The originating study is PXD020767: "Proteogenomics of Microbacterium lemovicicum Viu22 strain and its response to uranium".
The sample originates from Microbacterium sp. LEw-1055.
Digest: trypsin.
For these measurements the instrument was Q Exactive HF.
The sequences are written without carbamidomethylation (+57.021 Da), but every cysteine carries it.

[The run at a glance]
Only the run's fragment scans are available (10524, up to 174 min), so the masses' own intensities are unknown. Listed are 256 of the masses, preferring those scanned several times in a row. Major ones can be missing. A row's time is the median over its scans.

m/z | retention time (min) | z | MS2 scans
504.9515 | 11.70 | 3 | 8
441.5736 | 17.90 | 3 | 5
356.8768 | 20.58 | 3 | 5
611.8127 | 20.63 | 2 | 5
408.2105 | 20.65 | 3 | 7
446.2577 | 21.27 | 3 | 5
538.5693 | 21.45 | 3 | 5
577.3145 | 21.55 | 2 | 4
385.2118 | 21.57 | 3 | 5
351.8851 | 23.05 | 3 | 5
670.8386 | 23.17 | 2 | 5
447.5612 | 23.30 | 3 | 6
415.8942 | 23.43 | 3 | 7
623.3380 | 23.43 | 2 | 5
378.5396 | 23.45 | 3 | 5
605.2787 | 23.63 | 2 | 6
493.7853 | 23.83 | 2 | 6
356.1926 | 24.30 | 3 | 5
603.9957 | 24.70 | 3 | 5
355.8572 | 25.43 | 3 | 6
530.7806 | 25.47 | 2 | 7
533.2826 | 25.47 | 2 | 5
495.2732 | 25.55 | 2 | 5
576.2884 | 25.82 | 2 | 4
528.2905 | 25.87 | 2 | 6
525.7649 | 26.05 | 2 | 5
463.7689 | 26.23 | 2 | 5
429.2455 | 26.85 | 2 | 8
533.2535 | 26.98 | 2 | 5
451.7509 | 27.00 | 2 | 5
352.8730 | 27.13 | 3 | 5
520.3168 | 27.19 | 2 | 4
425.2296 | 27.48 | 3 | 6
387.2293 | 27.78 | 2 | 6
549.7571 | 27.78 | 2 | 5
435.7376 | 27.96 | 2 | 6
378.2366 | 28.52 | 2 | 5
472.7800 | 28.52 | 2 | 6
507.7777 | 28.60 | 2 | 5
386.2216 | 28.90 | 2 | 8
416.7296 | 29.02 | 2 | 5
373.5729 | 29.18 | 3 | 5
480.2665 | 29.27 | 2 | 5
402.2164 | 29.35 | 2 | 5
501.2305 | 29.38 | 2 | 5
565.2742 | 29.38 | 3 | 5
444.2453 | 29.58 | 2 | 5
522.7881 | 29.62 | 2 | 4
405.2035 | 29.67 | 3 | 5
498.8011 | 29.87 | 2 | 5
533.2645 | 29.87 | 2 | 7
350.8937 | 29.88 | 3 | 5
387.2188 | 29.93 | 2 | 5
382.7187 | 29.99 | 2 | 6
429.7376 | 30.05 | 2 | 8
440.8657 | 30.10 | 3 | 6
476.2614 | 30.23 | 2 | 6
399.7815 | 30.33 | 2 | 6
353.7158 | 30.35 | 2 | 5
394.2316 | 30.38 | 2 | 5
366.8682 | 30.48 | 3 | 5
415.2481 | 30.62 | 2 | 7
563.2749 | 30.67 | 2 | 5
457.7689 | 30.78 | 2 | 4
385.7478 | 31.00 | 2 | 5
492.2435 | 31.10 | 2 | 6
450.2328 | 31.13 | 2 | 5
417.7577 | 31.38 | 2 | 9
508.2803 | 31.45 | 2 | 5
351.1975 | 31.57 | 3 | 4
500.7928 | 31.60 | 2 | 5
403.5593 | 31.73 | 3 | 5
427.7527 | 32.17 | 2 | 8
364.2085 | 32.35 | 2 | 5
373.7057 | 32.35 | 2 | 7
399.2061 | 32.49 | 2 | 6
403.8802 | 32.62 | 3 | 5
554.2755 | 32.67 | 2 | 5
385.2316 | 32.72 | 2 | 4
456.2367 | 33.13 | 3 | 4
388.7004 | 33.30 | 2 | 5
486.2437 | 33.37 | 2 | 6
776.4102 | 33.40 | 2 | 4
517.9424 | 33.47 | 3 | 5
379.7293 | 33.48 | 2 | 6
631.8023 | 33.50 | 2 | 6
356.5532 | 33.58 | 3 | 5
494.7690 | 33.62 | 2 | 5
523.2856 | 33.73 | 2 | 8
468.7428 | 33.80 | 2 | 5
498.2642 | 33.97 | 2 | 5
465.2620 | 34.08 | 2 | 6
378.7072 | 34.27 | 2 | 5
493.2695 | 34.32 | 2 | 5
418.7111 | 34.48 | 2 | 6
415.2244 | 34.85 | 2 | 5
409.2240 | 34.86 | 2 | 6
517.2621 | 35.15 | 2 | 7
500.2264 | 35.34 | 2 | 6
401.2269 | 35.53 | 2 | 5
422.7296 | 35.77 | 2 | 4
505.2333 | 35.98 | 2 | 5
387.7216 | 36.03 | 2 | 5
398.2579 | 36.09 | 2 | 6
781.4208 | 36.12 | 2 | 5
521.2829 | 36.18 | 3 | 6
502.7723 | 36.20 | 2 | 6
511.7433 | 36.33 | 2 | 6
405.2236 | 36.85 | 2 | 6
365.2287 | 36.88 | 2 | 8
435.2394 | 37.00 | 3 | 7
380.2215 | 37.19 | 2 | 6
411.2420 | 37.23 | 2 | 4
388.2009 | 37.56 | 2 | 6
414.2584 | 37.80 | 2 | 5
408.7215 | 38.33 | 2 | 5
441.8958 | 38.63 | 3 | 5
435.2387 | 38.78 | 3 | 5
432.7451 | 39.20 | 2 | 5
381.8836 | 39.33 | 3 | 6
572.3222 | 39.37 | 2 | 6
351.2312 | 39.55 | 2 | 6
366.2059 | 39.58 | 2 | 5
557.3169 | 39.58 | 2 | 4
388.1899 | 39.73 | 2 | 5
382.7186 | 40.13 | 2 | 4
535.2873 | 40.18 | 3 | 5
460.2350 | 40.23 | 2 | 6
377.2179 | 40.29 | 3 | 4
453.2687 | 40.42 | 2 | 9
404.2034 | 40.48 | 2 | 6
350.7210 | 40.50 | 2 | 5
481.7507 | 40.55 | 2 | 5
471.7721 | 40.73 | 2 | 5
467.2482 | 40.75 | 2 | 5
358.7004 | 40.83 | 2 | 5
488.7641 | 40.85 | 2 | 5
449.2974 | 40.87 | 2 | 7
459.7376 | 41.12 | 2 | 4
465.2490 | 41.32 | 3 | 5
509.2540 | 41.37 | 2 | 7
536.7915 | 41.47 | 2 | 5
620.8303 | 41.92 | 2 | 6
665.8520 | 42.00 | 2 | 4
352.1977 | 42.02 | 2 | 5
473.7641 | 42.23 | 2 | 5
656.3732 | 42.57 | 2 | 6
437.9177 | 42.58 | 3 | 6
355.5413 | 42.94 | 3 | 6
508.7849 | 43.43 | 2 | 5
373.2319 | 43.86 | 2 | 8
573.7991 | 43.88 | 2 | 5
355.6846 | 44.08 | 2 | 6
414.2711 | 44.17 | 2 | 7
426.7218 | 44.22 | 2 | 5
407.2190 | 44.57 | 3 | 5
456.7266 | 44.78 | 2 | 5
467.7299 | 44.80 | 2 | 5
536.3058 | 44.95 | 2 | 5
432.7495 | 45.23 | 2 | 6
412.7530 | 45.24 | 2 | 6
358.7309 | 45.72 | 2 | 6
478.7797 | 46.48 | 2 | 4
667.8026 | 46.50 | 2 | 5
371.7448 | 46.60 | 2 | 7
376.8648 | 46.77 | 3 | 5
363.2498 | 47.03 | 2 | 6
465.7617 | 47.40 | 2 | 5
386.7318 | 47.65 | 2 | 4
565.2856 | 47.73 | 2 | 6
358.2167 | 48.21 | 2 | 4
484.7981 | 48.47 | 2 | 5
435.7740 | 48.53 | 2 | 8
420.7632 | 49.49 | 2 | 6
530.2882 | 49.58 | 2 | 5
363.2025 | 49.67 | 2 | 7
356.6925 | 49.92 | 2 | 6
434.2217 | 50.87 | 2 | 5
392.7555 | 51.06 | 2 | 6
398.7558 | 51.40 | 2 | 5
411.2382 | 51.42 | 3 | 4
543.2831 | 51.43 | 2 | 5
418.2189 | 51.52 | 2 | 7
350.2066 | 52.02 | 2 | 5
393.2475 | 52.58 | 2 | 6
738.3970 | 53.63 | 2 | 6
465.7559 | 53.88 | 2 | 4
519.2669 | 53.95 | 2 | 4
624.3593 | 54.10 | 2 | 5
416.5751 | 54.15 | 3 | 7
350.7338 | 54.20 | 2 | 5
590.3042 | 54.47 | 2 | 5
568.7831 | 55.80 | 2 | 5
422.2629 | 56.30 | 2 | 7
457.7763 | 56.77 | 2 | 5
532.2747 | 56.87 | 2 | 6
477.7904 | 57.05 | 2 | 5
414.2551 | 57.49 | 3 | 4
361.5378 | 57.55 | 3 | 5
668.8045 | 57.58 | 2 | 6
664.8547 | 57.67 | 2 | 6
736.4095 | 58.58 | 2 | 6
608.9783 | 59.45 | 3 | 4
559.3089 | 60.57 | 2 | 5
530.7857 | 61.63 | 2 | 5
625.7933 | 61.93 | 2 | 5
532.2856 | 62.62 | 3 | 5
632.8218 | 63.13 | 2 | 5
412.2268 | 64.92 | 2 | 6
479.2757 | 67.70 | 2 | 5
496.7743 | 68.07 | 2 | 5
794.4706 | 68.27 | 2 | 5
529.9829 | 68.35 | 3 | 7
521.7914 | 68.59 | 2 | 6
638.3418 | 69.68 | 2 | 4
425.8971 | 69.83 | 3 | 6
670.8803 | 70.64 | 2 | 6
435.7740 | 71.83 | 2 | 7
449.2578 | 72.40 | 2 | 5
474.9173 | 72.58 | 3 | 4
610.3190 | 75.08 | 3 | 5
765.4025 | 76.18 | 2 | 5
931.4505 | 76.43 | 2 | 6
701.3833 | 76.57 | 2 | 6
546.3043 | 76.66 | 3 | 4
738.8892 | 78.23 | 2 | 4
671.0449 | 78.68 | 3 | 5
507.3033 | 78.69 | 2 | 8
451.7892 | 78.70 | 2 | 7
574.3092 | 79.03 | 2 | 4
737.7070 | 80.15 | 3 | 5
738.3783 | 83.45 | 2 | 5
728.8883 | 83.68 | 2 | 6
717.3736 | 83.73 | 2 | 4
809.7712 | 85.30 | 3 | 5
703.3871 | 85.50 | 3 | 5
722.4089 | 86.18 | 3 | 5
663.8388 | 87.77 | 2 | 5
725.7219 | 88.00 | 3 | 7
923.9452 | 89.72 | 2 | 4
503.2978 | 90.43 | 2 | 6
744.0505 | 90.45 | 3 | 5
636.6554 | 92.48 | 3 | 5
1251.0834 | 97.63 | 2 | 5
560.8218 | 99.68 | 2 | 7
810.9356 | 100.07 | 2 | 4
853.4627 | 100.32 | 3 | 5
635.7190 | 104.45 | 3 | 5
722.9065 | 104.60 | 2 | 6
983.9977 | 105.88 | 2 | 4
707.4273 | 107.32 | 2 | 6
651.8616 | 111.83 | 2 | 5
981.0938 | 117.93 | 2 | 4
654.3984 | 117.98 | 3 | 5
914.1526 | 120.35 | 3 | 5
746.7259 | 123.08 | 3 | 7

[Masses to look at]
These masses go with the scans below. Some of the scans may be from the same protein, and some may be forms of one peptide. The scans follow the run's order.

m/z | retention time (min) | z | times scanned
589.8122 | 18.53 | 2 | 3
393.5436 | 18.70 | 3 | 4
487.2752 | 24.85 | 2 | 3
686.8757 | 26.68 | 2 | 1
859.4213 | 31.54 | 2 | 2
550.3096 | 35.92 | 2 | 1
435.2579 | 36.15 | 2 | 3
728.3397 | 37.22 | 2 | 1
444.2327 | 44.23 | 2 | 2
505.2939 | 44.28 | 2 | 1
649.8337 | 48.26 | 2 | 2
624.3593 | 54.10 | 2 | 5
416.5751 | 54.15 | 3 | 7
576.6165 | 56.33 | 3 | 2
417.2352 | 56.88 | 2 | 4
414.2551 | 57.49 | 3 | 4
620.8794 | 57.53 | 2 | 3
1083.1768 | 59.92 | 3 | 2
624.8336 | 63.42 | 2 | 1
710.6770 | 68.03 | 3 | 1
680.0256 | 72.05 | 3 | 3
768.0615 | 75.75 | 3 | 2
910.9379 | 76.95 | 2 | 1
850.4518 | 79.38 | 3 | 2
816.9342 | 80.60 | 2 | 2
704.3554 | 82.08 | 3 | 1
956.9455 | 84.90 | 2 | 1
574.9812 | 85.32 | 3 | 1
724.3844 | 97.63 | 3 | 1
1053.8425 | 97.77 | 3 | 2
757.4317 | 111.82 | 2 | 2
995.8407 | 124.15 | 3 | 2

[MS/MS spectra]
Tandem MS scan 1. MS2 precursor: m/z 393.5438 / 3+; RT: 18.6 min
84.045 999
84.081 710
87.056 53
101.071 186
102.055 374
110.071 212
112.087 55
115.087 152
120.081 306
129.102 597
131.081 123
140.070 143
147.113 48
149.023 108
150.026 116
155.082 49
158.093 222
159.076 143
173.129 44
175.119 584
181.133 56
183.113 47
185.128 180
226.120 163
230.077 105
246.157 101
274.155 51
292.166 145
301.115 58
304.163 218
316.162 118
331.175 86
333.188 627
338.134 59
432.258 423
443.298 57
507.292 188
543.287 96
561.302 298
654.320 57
Assignments: 84.045 -> immonium E-H2O | 84.081 -> immonium K-NH3 | 333.188 -> y3 | 175.119 -> y1 | 432.258 -> y4 | 102.055 -> immonium E | 561.302 -> y5 | 158.093 -> y1-NH3 | 101.071 -> immonium Q | 292.166 -> b2 | 316.162 -> y3-NH3 | 246.157 -> y2 | 543.287 -> y5-H2O | 112.087 -> immonium R-NH3 | 274.155 -> b2-H2O
Match: KYTPQEVSAR (confidence 99%)

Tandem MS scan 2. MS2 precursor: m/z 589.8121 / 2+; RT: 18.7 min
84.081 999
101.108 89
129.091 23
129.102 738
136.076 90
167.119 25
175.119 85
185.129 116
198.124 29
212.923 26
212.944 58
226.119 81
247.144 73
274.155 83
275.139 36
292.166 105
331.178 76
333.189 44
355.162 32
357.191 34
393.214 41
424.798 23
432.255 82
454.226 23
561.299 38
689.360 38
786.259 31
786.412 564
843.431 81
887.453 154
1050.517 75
Same neutral mass as scan 1, in a different charge state and at about the same time. The peaks in common include that scan's b2, y1, y3, y4 and y5.
Assignments: 84.081 -> immonium K-NH3 | 786.412 -> y7 | 887.453 -> y8 | 292.166 -> b2 | 136.076 -> immonium Y | 101.108 -> a1 | 175.119 -> y1 | 274.155 -> b2-H2O | 432.255 -> y4 | 1050.517 -> y9 | 333.189 -> y3 | 393.214 -> b3 | 561.299 -> y5 | 689.360 -> y6 | 275.139 -> b2-NH3 | 355.162 -> internal PQE
Match: KYTPQEVSAR (confidence 99%)

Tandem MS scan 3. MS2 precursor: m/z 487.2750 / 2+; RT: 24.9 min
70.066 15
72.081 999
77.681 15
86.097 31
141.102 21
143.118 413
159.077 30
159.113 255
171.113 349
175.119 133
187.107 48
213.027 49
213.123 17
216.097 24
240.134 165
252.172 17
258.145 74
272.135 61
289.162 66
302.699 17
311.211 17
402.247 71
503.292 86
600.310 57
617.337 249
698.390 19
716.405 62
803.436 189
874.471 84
Assignments: 72.081 -> immonium V | 143.118 -> a2 | 171.113 -> b2 | 159.113 -> internal SV-CO | 617.337 -> y5 | 803.436 -> y7 | 240.134 -> b3-H2O | 175.119 -> y1 | 503.292 -> y4 | 874.471 -> y8 | 258.145 -> b3 | 402.247 -> y3 | 289.162 -> y2 | 716.405 -> y6 | 272.135 -> y2-NH3 | 600.310 -> y5-NH3 | 187.107 -> internal SV | 86.097 -> immonium L/I | 159.077 -> internal AS | 216.097 -> internal NT | 698.390 -> y6-H2O
Match: VASVNTINR (confidence 99%)

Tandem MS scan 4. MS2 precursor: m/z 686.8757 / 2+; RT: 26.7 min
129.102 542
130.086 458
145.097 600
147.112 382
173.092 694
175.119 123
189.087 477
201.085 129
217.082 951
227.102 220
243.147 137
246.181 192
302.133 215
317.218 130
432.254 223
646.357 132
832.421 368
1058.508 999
Assignments: 173.092 -> b2 | 145.097 -> a2 | 129.102 -> y1-H2O | 130.086 -> y1-NH3 | 147.112 -> y1 | 302.133 -> b3 | 246.181 -> y2 | 243.147 -> internal NK | 317.218 -> y3 | 201.085 -> internal AE
Match: TAEAQNKVVDAVK (confidence 99%)

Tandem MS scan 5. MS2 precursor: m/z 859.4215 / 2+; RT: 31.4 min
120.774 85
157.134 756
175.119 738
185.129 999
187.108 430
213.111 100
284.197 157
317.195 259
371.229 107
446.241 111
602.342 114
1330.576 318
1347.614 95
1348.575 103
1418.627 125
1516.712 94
Assignments: 185.129 -> b2 | 157.134 -> a2 | 175.119 -> y1 | 187.108 -> internal VS | 317.195 -> y3 | 284.197 -> b3 | 602.342 -> y5 | 446.241 -> y4 | 371.229 -> b4 | 1347.614 -> y12
Match: ALVSPTSSDEEREAAR (confidence 90%)

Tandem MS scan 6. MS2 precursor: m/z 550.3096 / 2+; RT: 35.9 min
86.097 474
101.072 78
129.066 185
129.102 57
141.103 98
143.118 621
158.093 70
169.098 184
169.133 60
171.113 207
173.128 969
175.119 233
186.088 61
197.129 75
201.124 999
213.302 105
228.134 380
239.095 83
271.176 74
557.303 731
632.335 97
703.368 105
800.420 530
Assignments: 201.124 -> b2 | 173.128 -> a2 | 143.118 -> internal AV-CO | 800.420 -> y8 | 175.119 -> y1 | 171.113 -> internal AV | 169.098 -> internal PA | 703.368 -> y7 | 141.103 -> internal PA-CO | 632.335 -> y6 | 197.129 -> internal VP | 158.093 -> y1-NH3 | 169.133 -> internal VP-CO
Match: TVVPASEAVAR (confidence 99%)

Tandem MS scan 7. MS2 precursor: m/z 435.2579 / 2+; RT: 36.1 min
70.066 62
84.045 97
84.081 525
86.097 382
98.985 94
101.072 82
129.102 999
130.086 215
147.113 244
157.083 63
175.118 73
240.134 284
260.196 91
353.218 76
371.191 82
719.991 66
Assignments: 129.102 -> y1-H2O | 84.081 -> immonium K-NH3 | 86.097 -> immonium L/I | 240.134 -> b2 | 147.113 -> y1 | 130.086 -> y1-NH3 | 84.045 -> a1 | 260.196 -> y2 | 101.072 -> immonium Q | 371.191 -> internal LEQ | 353.218 -> b3
Match: [Gln->pyro-Glu]-QKLEQLK (confidence 99%)

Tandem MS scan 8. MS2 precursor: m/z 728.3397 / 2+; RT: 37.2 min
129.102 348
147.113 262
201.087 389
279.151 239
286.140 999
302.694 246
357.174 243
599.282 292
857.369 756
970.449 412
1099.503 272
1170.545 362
Assignments: 286.140 -> b3 | 857.369 -> y7 | 970.449 -> y8 | 201.087 -> internal AE | 1170.545 -> y10 | 599.282 -> y5 | 1099.503 -> y9 | 357.174 -> b4
Match: ADVAELEETGHER (confidence 90%)

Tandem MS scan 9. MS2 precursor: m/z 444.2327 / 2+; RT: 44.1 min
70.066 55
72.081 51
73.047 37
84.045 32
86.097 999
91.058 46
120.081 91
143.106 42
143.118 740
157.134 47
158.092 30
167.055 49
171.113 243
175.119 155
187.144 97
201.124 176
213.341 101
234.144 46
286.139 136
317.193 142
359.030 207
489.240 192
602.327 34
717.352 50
Assignments: 86.097 -> immonium L/I | 143.118 -> a2 | 171.113 -> b2 | 489.240 -> y5 | 175.119 -> y1 | 317.193 -> y3 | 286.139 -> b3 | 717.352 -> y7 | 602.327 -> y6 | 158.092 -> y1-NH3
Match: GLDIGDAAR (confidence 99%)

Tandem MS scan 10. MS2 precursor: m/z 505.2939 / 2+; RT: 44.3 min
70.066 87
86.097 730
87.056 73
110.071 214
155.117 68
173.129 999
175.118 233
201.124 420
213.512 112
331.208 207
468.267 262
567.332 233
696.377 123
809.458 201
Assignments: 173.129 -> a2 | 86.097 -> immonium L/I | 201.124 -> b2 | 468.267 -> y4 | 175.118 -> y1 | 567.332 -> y5 | 110.071 -> immonium H | 331.208 -> y3 | 809.458 -> y7 | 696.377 -> y6
Match: SLLEVHGVR (confidence 99%)

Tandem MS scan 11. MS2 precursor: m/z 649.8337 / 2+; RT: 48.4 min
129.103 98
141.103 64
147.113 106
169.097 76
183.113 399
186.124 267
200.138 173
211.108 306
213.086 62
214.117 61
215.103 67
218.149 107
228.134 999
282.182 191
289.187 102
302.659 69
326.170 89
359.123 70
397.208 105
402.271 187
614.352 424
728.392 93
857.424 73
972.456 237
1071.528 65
Assignments: 228.134 -> b2 | 614.352 -> y6 | 211.108 -> b2-NH3 | 186.124 -> internal NV-CO | 972.456 -> y9 | 402.271 -> y4 | 200.138 -> a2 | 218.149 -> y2 | 147.113 -> y1 | 397.208 -> internal PDLA | 289.187 -> y3 | 129.103 -> y1-H2O | 728.392 -> y7 | 326.170 -> internal PDL | 215.103 -> internal VD | 1071.528 -> y10 | 213.086 -> internal PD | 214.117 -> internal NV
Match: LNVDENPDLAAK (confidence 99%)

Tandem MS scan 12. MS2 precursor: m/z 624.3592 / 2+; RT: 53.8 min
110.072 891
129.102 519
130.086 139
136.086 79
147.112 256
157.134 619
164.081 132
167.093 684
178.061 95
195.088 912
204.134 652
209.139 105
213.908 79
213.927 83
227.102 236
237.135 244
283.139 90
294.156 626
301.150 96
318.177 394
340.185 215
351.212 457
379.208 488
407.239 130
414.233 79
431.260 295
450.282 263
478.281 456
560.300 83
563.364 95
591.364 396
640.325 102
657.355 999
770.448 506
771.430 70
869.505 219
Assignments: 657.355 -> y6 | 195.088 -> internal GH | 110.072 -> immonium H | 167.093 -> internal GH-CO | 204.134 -> y2 | 294.156 -> internal GHV | 157.134 -> a2 | 129.102 -> y1-H2O | 770.448 -> y7 | 379.208 -> b4 | 351.212 -> a4 | 478.281 -> b5 | 591.364 -> b6 | 318.177 -> y3 | 431.260 -> y4 | 450.282 -> a5 | 147.112 -> y1 | 237.135 -> internal HV | 227.102 -> internal PE | 869.505 -> y8 | 340.185 -> internal LPE | 130.086 -> y1-NH3 | 407.239 -> internal IGHV | 209.139 -> internal HV-CO | 640.325 -> y6-NH3 | 301.150 -> y3-NH3 | 563.364 -> a6 | 560.300 -> y5 | 414.233 -> y4-NH3
Match: AIGHVLPELNGK (confidence 99%)

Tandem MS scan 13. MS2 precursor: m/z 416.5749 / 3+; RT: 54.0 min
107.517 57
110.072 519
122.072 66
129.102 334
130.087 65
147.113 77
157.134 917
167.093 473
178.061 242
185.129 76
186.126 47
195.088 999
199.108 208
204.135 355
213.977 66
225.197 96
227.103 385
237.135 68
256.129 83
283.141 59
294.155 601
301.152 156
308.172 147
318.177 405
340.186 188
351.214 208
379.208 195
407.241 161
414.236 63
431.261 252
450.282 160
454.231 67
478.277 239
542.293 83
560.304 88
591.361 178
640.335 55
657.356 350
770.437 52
Same neutral mass as scan 12, at another charge and at about the same time. The peaks in common include that scan's b6, y1, y2, y3, y4, y5, y6 and y7.
Assignments: 195.088 -> internal GH | 157.134 -> a2 | 294.155 -> internal GHV | 110.072 -> immonium H | 167.093 -> internal GH-CO | 318.177 -> y3 | 227.103 -> internal PE | 204.135 -> y2 | 657.356 -> y6 | 129.102 -> y1-H2O | 431.261 -> y4 | 478.277 -> b5 | 199.108 -> internal PE-CO | 351.214 -> a4 | 379.208 -> b4 | 340.186 -> internal LPE | 591.361 -> b6 | 407.241 -> internal IGHV | 450.282 -> a5 | 301.152 -> y3-NH3 | 308.172 -> internal IGH | 560.304 -> y5 | 542.293 -> y5-H2O | 147.113 -> y1 | 185.129 -> b2 | 237.135 -> internal HV | 454.231 -> internal PELN | 130.087 -> y1-NH3 | 414.236 -> y4-NH3 | 640.335 -> y6-NH3 | 770.437 -> y7 | 186.126 -> y2-H2O
Match: AIGHVLPELNGK (confidence 99%)

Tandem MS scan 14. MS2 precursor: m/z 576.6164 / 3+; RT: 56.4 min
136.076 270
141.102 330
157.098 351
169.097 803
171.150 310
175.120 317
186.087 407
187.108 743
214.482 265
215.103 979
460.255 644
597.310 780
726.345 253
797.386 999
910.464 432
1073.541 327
Assignments: 797.386 -> y7 | 215.103 -> b2 | 169.097 -> internal PA | 597.310 -> y5 | 187.108 -> a2 | 460.255 -> y4 | 910.464 -> y8 | 186.087 -> internal GQ | 157.098 -> internal GV | 141.102 -> internal PA-CO | 1073.541 -> y9 | 175.120 -> y1 | 136.076 -> immonium Y | 726.345 -> y6
Match: VDSPAGQYLAEHGVER (confidence 99%)

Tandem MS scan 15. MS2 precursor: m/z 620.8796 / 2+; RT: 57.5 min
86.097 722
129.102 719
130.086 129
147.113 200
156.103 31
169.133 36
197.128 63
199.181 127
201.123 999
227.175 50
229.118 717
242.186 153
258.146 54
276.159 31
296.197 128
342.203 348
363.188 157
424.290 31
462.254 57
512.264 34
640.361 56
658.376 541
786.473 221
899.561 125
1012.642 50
Assignments: 201.123 -> a2 | 86.097 -> immonium L/I | 129.102 -> y1-H2O | 229.118 -> b2 | 658.376 -> y6 | 342.203 -> b3 | 786.473 -> y7 | 147.113 -> y1 | 363.188 -> y3 | 242.186 -> internal LK | 130.086 -> y1-NH3 | 296.197 -> internal PVV | 199.181 -> internal II-CO | 899.561 -> y8 | 197.128 -> internal PV | 462.254 -> y4 | 640.361 -> y6-H2O | 258.146 -> y2-H2O | 227.175 -> internal II | 1012.642 -> y9 | 169.133 -> internal PV-CO | 276.159 -> y2 | 424.290 -> internal KPVV
Match: DIILKPVVSEK (confidence 99%)

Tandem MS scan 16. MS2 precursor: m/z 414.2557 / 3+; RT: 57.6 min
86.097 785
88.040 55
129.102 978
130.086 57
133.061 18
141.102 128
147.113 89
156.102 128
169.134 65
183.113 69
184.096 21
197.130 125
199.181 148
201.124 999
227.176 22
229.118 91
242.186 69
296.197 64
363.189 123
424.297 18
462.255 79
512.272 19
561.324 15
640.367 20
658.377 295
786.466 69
Same neutral mass as scan 15, at another charge and at about the same time. Recurring here: that scan's b2, y1, y3, y4, y6 and y7.
Assignments: 201.124 -> a2 | 129.102 -> y1-H2O | 86.097 -> immonium L/I | 658.377 -> y6 | 199.181 -> internal II-CO | 197.130 -> internal PV | 363.189 -> y3 | 229.118 -> b2 | 147.113 -> y1 | 462.255 -> y4 | 242.186 -> internal LK | 786.466 -> y7 | 169.134 -> internal PV-CO | 296.197 -> internal PVV | 130.086 -> y1-NH3 | 88.040 -> a1 | 227.176 -> internal II | 640.367 -> y6-H2O | 512.272 -> internal PVVSE | 561.324 -> y5
Match: DIILKPVVSEK (confidence 99%)

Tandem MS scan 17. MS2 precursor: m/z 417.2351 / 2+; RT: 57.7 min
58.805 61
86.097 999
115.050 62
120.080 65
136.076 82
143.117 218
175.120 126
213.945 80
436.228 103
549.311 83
Assignments: 86.097 -> immonium L/I | 175.120 -> y1 | 436.228 -> y3 | 549.311 -> y4 | 120.080 -> immonium F | 115.050 -> b2
Match: GGGLLFNR (confidence 99%)

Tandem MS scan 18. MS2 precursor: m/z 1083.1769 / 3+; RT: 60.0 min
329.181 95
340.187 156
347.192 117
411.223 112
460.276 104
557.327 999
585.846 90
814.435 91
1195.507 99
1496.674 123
Assignments: 557.327 -> y5 | 340.187 -> internal PLE | 1496.674 -> b13 | 347.192 -> y3 | 411.223 -> internal PLEA | 460.276 -> y4 | 329.181 -> y3-H2O | 814.435 -> y8
Match: VSLDENADFRHPDHAELEDKDAADPLEAK (confidence 60%)

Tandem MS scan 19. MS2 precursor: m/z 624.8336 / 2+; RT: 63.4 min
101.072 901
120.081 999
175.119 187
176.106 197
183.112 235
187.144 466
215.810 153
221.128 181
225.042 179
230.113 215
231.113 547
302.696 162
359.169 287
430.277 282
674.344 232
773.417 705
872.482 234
Assignments: 120.081 -> immonium F | 101.072 -> immonium Q | 773.417 -> y7 | 231.113 -> b2-H2O | 359.169 -> b3-H2O | 430.277 -> y4 | 872.482 -> y8 | 674.344 -> y6 | 230.113 -> internal TQ | 175.119 -> y1 | 221.128 -> a2
Match: FTQVVEDIAAR (confidence 99%)

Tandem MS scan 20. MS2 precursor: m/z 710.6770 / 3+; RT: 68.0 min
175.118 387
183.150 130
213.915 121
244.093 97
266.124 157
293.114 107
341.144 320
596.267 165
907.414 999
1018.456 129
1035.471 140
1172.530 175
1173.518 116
Assignments: 907.414 -> y7 | 175.118 -> y1 | 341.144 -> internal PGGE | 1172.530 -> y9 | 596.267 -> y4 | 266.124 -> internal HQ | 1035.471 -> y8 | 183.150 -> a2 | 293.114 -> internal EY | 244.093 -> internal GGE
Match: LPGGEYIEVHQPVDEYER (confidence 90%)

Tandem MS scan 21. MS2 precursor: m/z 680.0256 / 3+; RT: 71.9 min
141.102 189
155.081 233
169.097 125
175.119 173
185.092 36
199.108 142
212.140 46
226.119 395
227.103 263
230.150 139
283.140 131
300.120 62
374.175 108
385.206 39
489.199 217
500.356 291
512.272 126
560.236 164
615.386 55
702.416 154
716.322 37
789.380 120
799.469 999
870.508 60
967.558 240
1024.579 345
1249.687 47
Assignments: 799.469 -> y7 | 226.119 -> internal PQ | 1024.579 -> y10 | 500.356 -> y4 | 227.103 -> internal PE | 967.558 -> y9 | 155.081 -> internal GP | 489.199 -> internal PEFD | 141.102 -> internal AP-CO | 175.119 -> y1 | 560.236 -> internal PEFDA | 702.416 -> y6 | 199.108 -> internal PE-CO | 230.150 -> b2 | 283.140 -> internal PQG | 512.272 -> internal PSDLV | 169.097 -> internal AP | 789.380 -> b7 | 300.120 -> internal PSD | 870.508 -> y8 | 615.386 -> y5 | 1249.687 -> y12 | 212.140 -> b2-H2O | 185.092 -> internal PS
Match: TKPEFDAPQGPAPSDLVIR (confidence 99%)

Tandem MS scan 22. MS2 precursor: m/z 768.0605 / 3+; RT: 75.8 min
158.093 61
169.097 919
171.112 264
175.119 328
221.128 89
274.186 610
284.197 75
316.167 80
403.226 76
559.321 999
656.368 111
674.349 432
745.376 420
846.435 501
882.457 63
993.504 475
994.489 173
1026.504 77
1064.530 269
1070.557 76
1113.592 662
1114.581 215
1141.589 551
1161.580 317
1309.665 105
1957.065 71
Assignments: 559.321 -> y5 | 169.097 -> internal AP | 1113.592 -> a11 | 274.186 -> y2 | 1141.589 -> b11 | 846.435 -> y8 | 993.504 -> y9 | 674.349 -> y6 | 745.376 -> y7 | 175.119 -> y1 | 1161.580 -> y11 | 1064.530 -> y10 | 171.112 -> b2 | 1114.581 -> y21-NH3^2+ | 656.368 -> b6 | 1309.665 -> b13 | 316.167 -> internal PAF | 1070.557 -> b10 | 403.226 -> y3 | 284.197 -> b3 | 882.457 -> b8 | 158.093 -> y1-NH3
Match: GLLESRPETSAPAFTADGVEVR (confidence 99%)

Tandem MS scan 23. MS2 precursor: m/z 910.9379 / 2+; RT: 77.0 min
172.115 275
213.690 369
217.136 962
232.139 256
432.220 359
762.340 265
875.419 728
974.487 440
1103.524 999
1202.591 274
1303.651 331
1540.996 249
Assignments: 1103.524 -> y10 | 217.136 -> a2 | 875.419 -> y8 | 974.487 -> y9 | 432.220 -> y4 | 1303.651 -> y12 | 1202.591 -> y11 | 762.340 -> y7 | 232.139 -> y2
Match: MLDGTTVEVLNTDAEGR (confidence 99%)

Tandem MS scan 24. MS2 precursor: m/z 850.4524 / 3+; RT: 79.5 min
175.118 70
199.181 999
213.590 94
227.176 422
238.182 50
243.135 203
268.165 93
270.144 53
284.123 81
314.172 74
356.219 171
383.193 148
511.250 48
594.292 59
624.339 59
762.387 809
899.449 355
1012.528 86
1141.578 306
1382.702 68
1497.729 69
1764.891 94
Assignments: 199.181 -> a2 | 762.387 -> y6 | 227.176 -> b2 | 899.449 -> y7 | 1141.578 -> y9 | 243.135 -> internal IE | 356.219 -> b3 | 383.193 -> internal PAVD | 1764.891 -> y15 | 268.165 -> internal PAV | 1012.528 -> y8 | 314.172 -> internal IEA | 175.118 -> y1 | 1497.729 -> y12 | 1382.702 -> y11 | 594.292 -> y4 | 270.144 -> internal TPA | 511.250 -> internal PAVDQ
Match: IIEATGVTPAVDQIELHPAYQQR (confidence 99%)

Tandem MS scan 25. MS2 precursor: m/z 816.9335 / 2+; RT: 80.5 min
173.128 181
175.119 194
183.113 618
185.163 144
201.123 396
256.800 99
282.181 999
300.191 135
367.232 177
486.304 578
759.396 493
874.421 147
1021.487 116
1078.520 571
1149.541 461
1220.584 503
Assignments: 282.181 -> b3-H2O | 183.113 -> b2-H2O | 486.304 -> y4 | 1078.520 -> y10 | 1220.584 -> y12 | 759.396 -> y7 | 1149.541 -> y11 | 201.123 -> b2 | 175.119 -> y1 | 173.128 -> a2 | 874.421 -> y8 | 300.191 -> b3 | 1021.487 -> y9
Match: VTVIAAGFDSGEPTLR (confidence 99%)

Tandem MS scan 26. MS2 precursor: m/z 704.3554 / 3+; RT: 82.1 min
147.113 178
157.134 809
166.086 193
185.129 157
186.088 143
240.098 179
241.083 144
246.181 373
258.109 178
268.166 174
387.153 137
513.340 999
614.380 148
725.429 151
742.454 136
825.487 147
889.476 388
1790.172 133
Assignments: 513.340 -> y5 | 157.134 -> a2 | 889.476 -> y8 | 246.181 -> y2 | 240.098 -> internal QE-H2O | 258.109 -> internal QE | 147.113 -> y1 | 268.166 -> internal PGL | 185.129 -> b2 | 614.380 -> y6 | 825.487 -> y8-CH4SO | 186.088 -> internal AN | 387.153 -> internal QEE | 742.454 -> y7
Match: ALQEEFGYANVM[Oxidation]QTPGLVK (confidence 90%)

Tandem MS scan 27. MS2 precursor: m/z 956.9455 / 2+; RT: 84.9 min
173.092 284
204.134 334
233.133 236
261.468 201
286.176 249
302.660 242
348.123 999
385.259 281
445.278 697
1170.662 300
Assignments: 348.123 -> b3 | 445.278 -> y4 | 204.134 -> y2 | 173.092 -> a2
Match: AEM[Oxidation]LYDDDADLSIIQGK (confidence 60%)

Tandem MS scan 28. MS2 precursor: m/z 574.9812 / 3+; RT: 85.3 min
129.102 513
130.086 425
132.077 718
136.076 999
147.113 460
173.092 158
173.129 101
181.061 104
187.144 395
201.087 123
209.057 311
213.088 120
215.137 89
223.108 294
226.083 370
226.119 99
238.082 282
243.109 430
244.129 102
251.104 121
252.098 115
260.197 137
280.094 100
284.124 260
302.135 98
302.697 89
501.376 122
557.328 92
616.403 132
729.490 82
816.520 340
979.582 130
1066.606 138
Assignments: 136.076 -> immonium Y | 129.102 -> y1-H2O | 147.113 -> y1 | 243.109 -> b2 | 130.086 -> y1-NH3 | 187.144 -> y3^2+ | 226.083 -> b2-NH3 | 816.520 -> y7 | 223.108 -> internal SY-CO | 284.124 -> internal AET-H2O | 173.092 -> internal AE-CO | 1066.606 -> y9 | 260.197 -> y2 | 616.403 -> y5 | 979.582 -> y8 | 201.087 -> internal AE | 501.376 -> y4 | 251.104 -> internal SY | 244.129 -> internal DK | 302.135 -> internal AET | 215.137 -> internal TL | 729.490 -> y6
Match: NQAETLSYSIDKLIK (confidence 99%)

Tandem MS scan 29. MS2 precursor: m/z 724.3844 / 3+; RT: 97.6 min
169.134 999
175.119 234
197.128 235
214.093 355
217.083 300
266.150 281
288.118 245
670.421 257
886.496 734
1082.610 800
Assignments: 169.134 -> internal PV-CO | 1082.610 -> y10 | 886.496 -> y8 | 217.083 -> b2 | 670.421 -> y6 | 288.118 -> b3 | 197.128 -> internal PV | 175.119 -> y1
Match: TDAAGGAYPVSVPVTDTIPALR (confidence 90%)

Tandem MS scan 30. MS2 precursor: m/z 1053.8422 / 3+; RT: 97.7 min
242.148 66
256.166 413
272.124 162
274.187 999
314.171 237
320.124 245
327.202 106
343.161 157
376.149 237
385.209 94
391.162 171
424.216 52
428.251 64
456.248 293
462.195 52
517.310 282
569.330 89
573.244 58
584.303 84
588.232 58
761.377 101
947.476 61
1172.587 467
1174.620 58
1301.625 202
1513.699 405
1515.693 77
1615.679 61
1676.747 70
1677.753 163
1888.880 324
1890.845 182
Assignments: 274.187 -> y2 | 1172.587 -> y10 | 256.166 -> b3 | 1513.699 -> y13 | 1888.880 -> y16 | 456.248 -> b5 | 517.310 -> y4 | 320.124 -> internal GFD | 376.149 -> internal PDY | 314.171 -> internal IAE | 1301.625 -> y11 | 391.162 -> internal AGFD | 327.202 -> b4 | 761.377 -> y6 | 385.209 -> internal AIAE | 569.330 -> b6 | 1676.747 -> y14 | 242.148 -> internal LQ | 428.251 -> a5 | 947.476 -> y8 | 588.232 -> internal PDYPD
Match: AAIAELQAAGFDIPDYPDEPQSVEDKDVR (confidence 90%)

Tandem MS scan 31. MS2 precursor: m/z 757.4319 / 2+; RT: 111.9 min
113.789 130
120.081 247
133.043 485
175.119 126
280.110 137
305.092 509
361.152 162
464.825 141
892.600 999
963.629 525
Assignments: 892.600 -> y8 | 963.629 -> y9 | 305.092 -> b3 | 133.043 -> immonium C(cam) | 120.081 -> immonium F | 175.119 -> y1
Match: SGCFVAPAIPILLR (confidence 90%)

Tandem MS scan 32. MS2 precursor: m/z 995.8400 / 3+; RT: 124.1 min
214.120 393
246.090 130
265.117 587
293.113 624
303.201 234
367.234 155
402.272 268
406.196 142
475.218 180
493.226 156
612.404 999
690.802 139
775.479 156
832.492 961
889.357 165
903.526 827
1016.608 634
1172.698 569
Assignments: none made
Match: no peptide assigned

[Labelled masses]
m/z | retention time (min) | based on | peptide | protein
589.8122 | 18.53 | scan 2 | KYTPQEVSAR | -
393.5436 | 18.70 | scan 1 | KYTPQEVSAR | -
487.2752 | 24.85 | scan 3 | VASVNTINR | a variant or close relative of rplW
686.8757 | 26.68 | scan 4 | TAEAQNKVVDAVK | -
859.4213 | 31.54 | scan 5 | ALVSPTSSDEEREAAR | -
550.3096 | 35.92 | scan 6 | TVVPASEAVAR | -
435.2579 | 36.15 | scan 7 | [Gln->pyro-Glu]-QKLEQLK | -
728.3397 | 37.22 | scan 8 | ADVAELEETGHER | -
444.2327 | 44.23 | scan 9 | GLDIGDAAR | -
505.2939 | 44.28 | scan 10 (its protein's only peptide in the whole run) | SLLEVHGVR | a variant or close relative of murA (rests on one peptide)
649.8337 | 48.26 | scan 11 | LNVDENPDLAAK | -
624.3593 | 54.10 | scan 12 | AIGHVLPELNGK | -
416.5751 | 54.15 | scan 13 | AIGHVLPELNGK | -
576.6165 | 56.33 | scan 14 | VDSPAGQYLAEHGVER | -
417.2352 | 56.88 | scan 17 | GGGLLFNR | -
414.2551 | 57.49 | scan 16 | DIILKPVVSEK | rplW
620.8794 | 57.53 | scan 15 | DIILKPVVSEK | rplW
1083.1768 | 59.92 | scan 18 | VSLDENADFRHPDHAELEDKDAADPLEAK (uncertain) | -
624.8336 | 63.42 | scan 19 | FTQVVEDIAAR | -
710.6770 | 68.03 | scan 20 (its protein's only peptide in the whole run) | LPGGEYIEVHQPVDEYER | a variant or close relative of Cytochrome bc1 complex cytochrome b subunit (A0A2T7WW73) (rests on one peptide)
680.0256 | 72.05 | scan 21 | TKPEFDAPQGPAPSDLVIR | -
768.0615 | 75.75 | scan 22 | GLLESRPETSAPAFTADGVEVR | -
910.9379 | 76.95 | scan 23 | MLDGTTVEVLNTDAEGR | -
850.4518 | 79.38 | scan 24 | IIEATGVTPAVDQIELHPAYQQR | -
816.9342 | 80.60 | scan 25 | VTVIAAGFDSGEPTLR | -
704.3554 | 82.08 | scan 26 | ALQEEFGYANVM[Oxidation]QTPGLVK | -
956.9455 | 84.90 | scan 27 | AEM[Oxidation]LYDDDADLSIIQGK (uncertain) | -
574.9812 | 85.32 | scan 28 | NQAETLSYSIDKLIK | -
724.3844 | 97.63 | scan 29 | TDAAGGAYPVSVPVTDTIPALR | -
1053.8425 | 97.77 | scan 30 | AAIAELQAAGFDIPDYPDEPQSVEDKDVR | -
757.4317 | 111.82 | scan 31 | SGCFVAPAIPILLR | -
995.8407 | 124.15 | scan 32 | unassigned | -

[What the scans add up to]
- Scans 3, 15 and 16: 2 peptides of 50S ribosomal protein L23 (rplW, A0ACD4B480, Microbacterium maritypicum) or of its close relatives.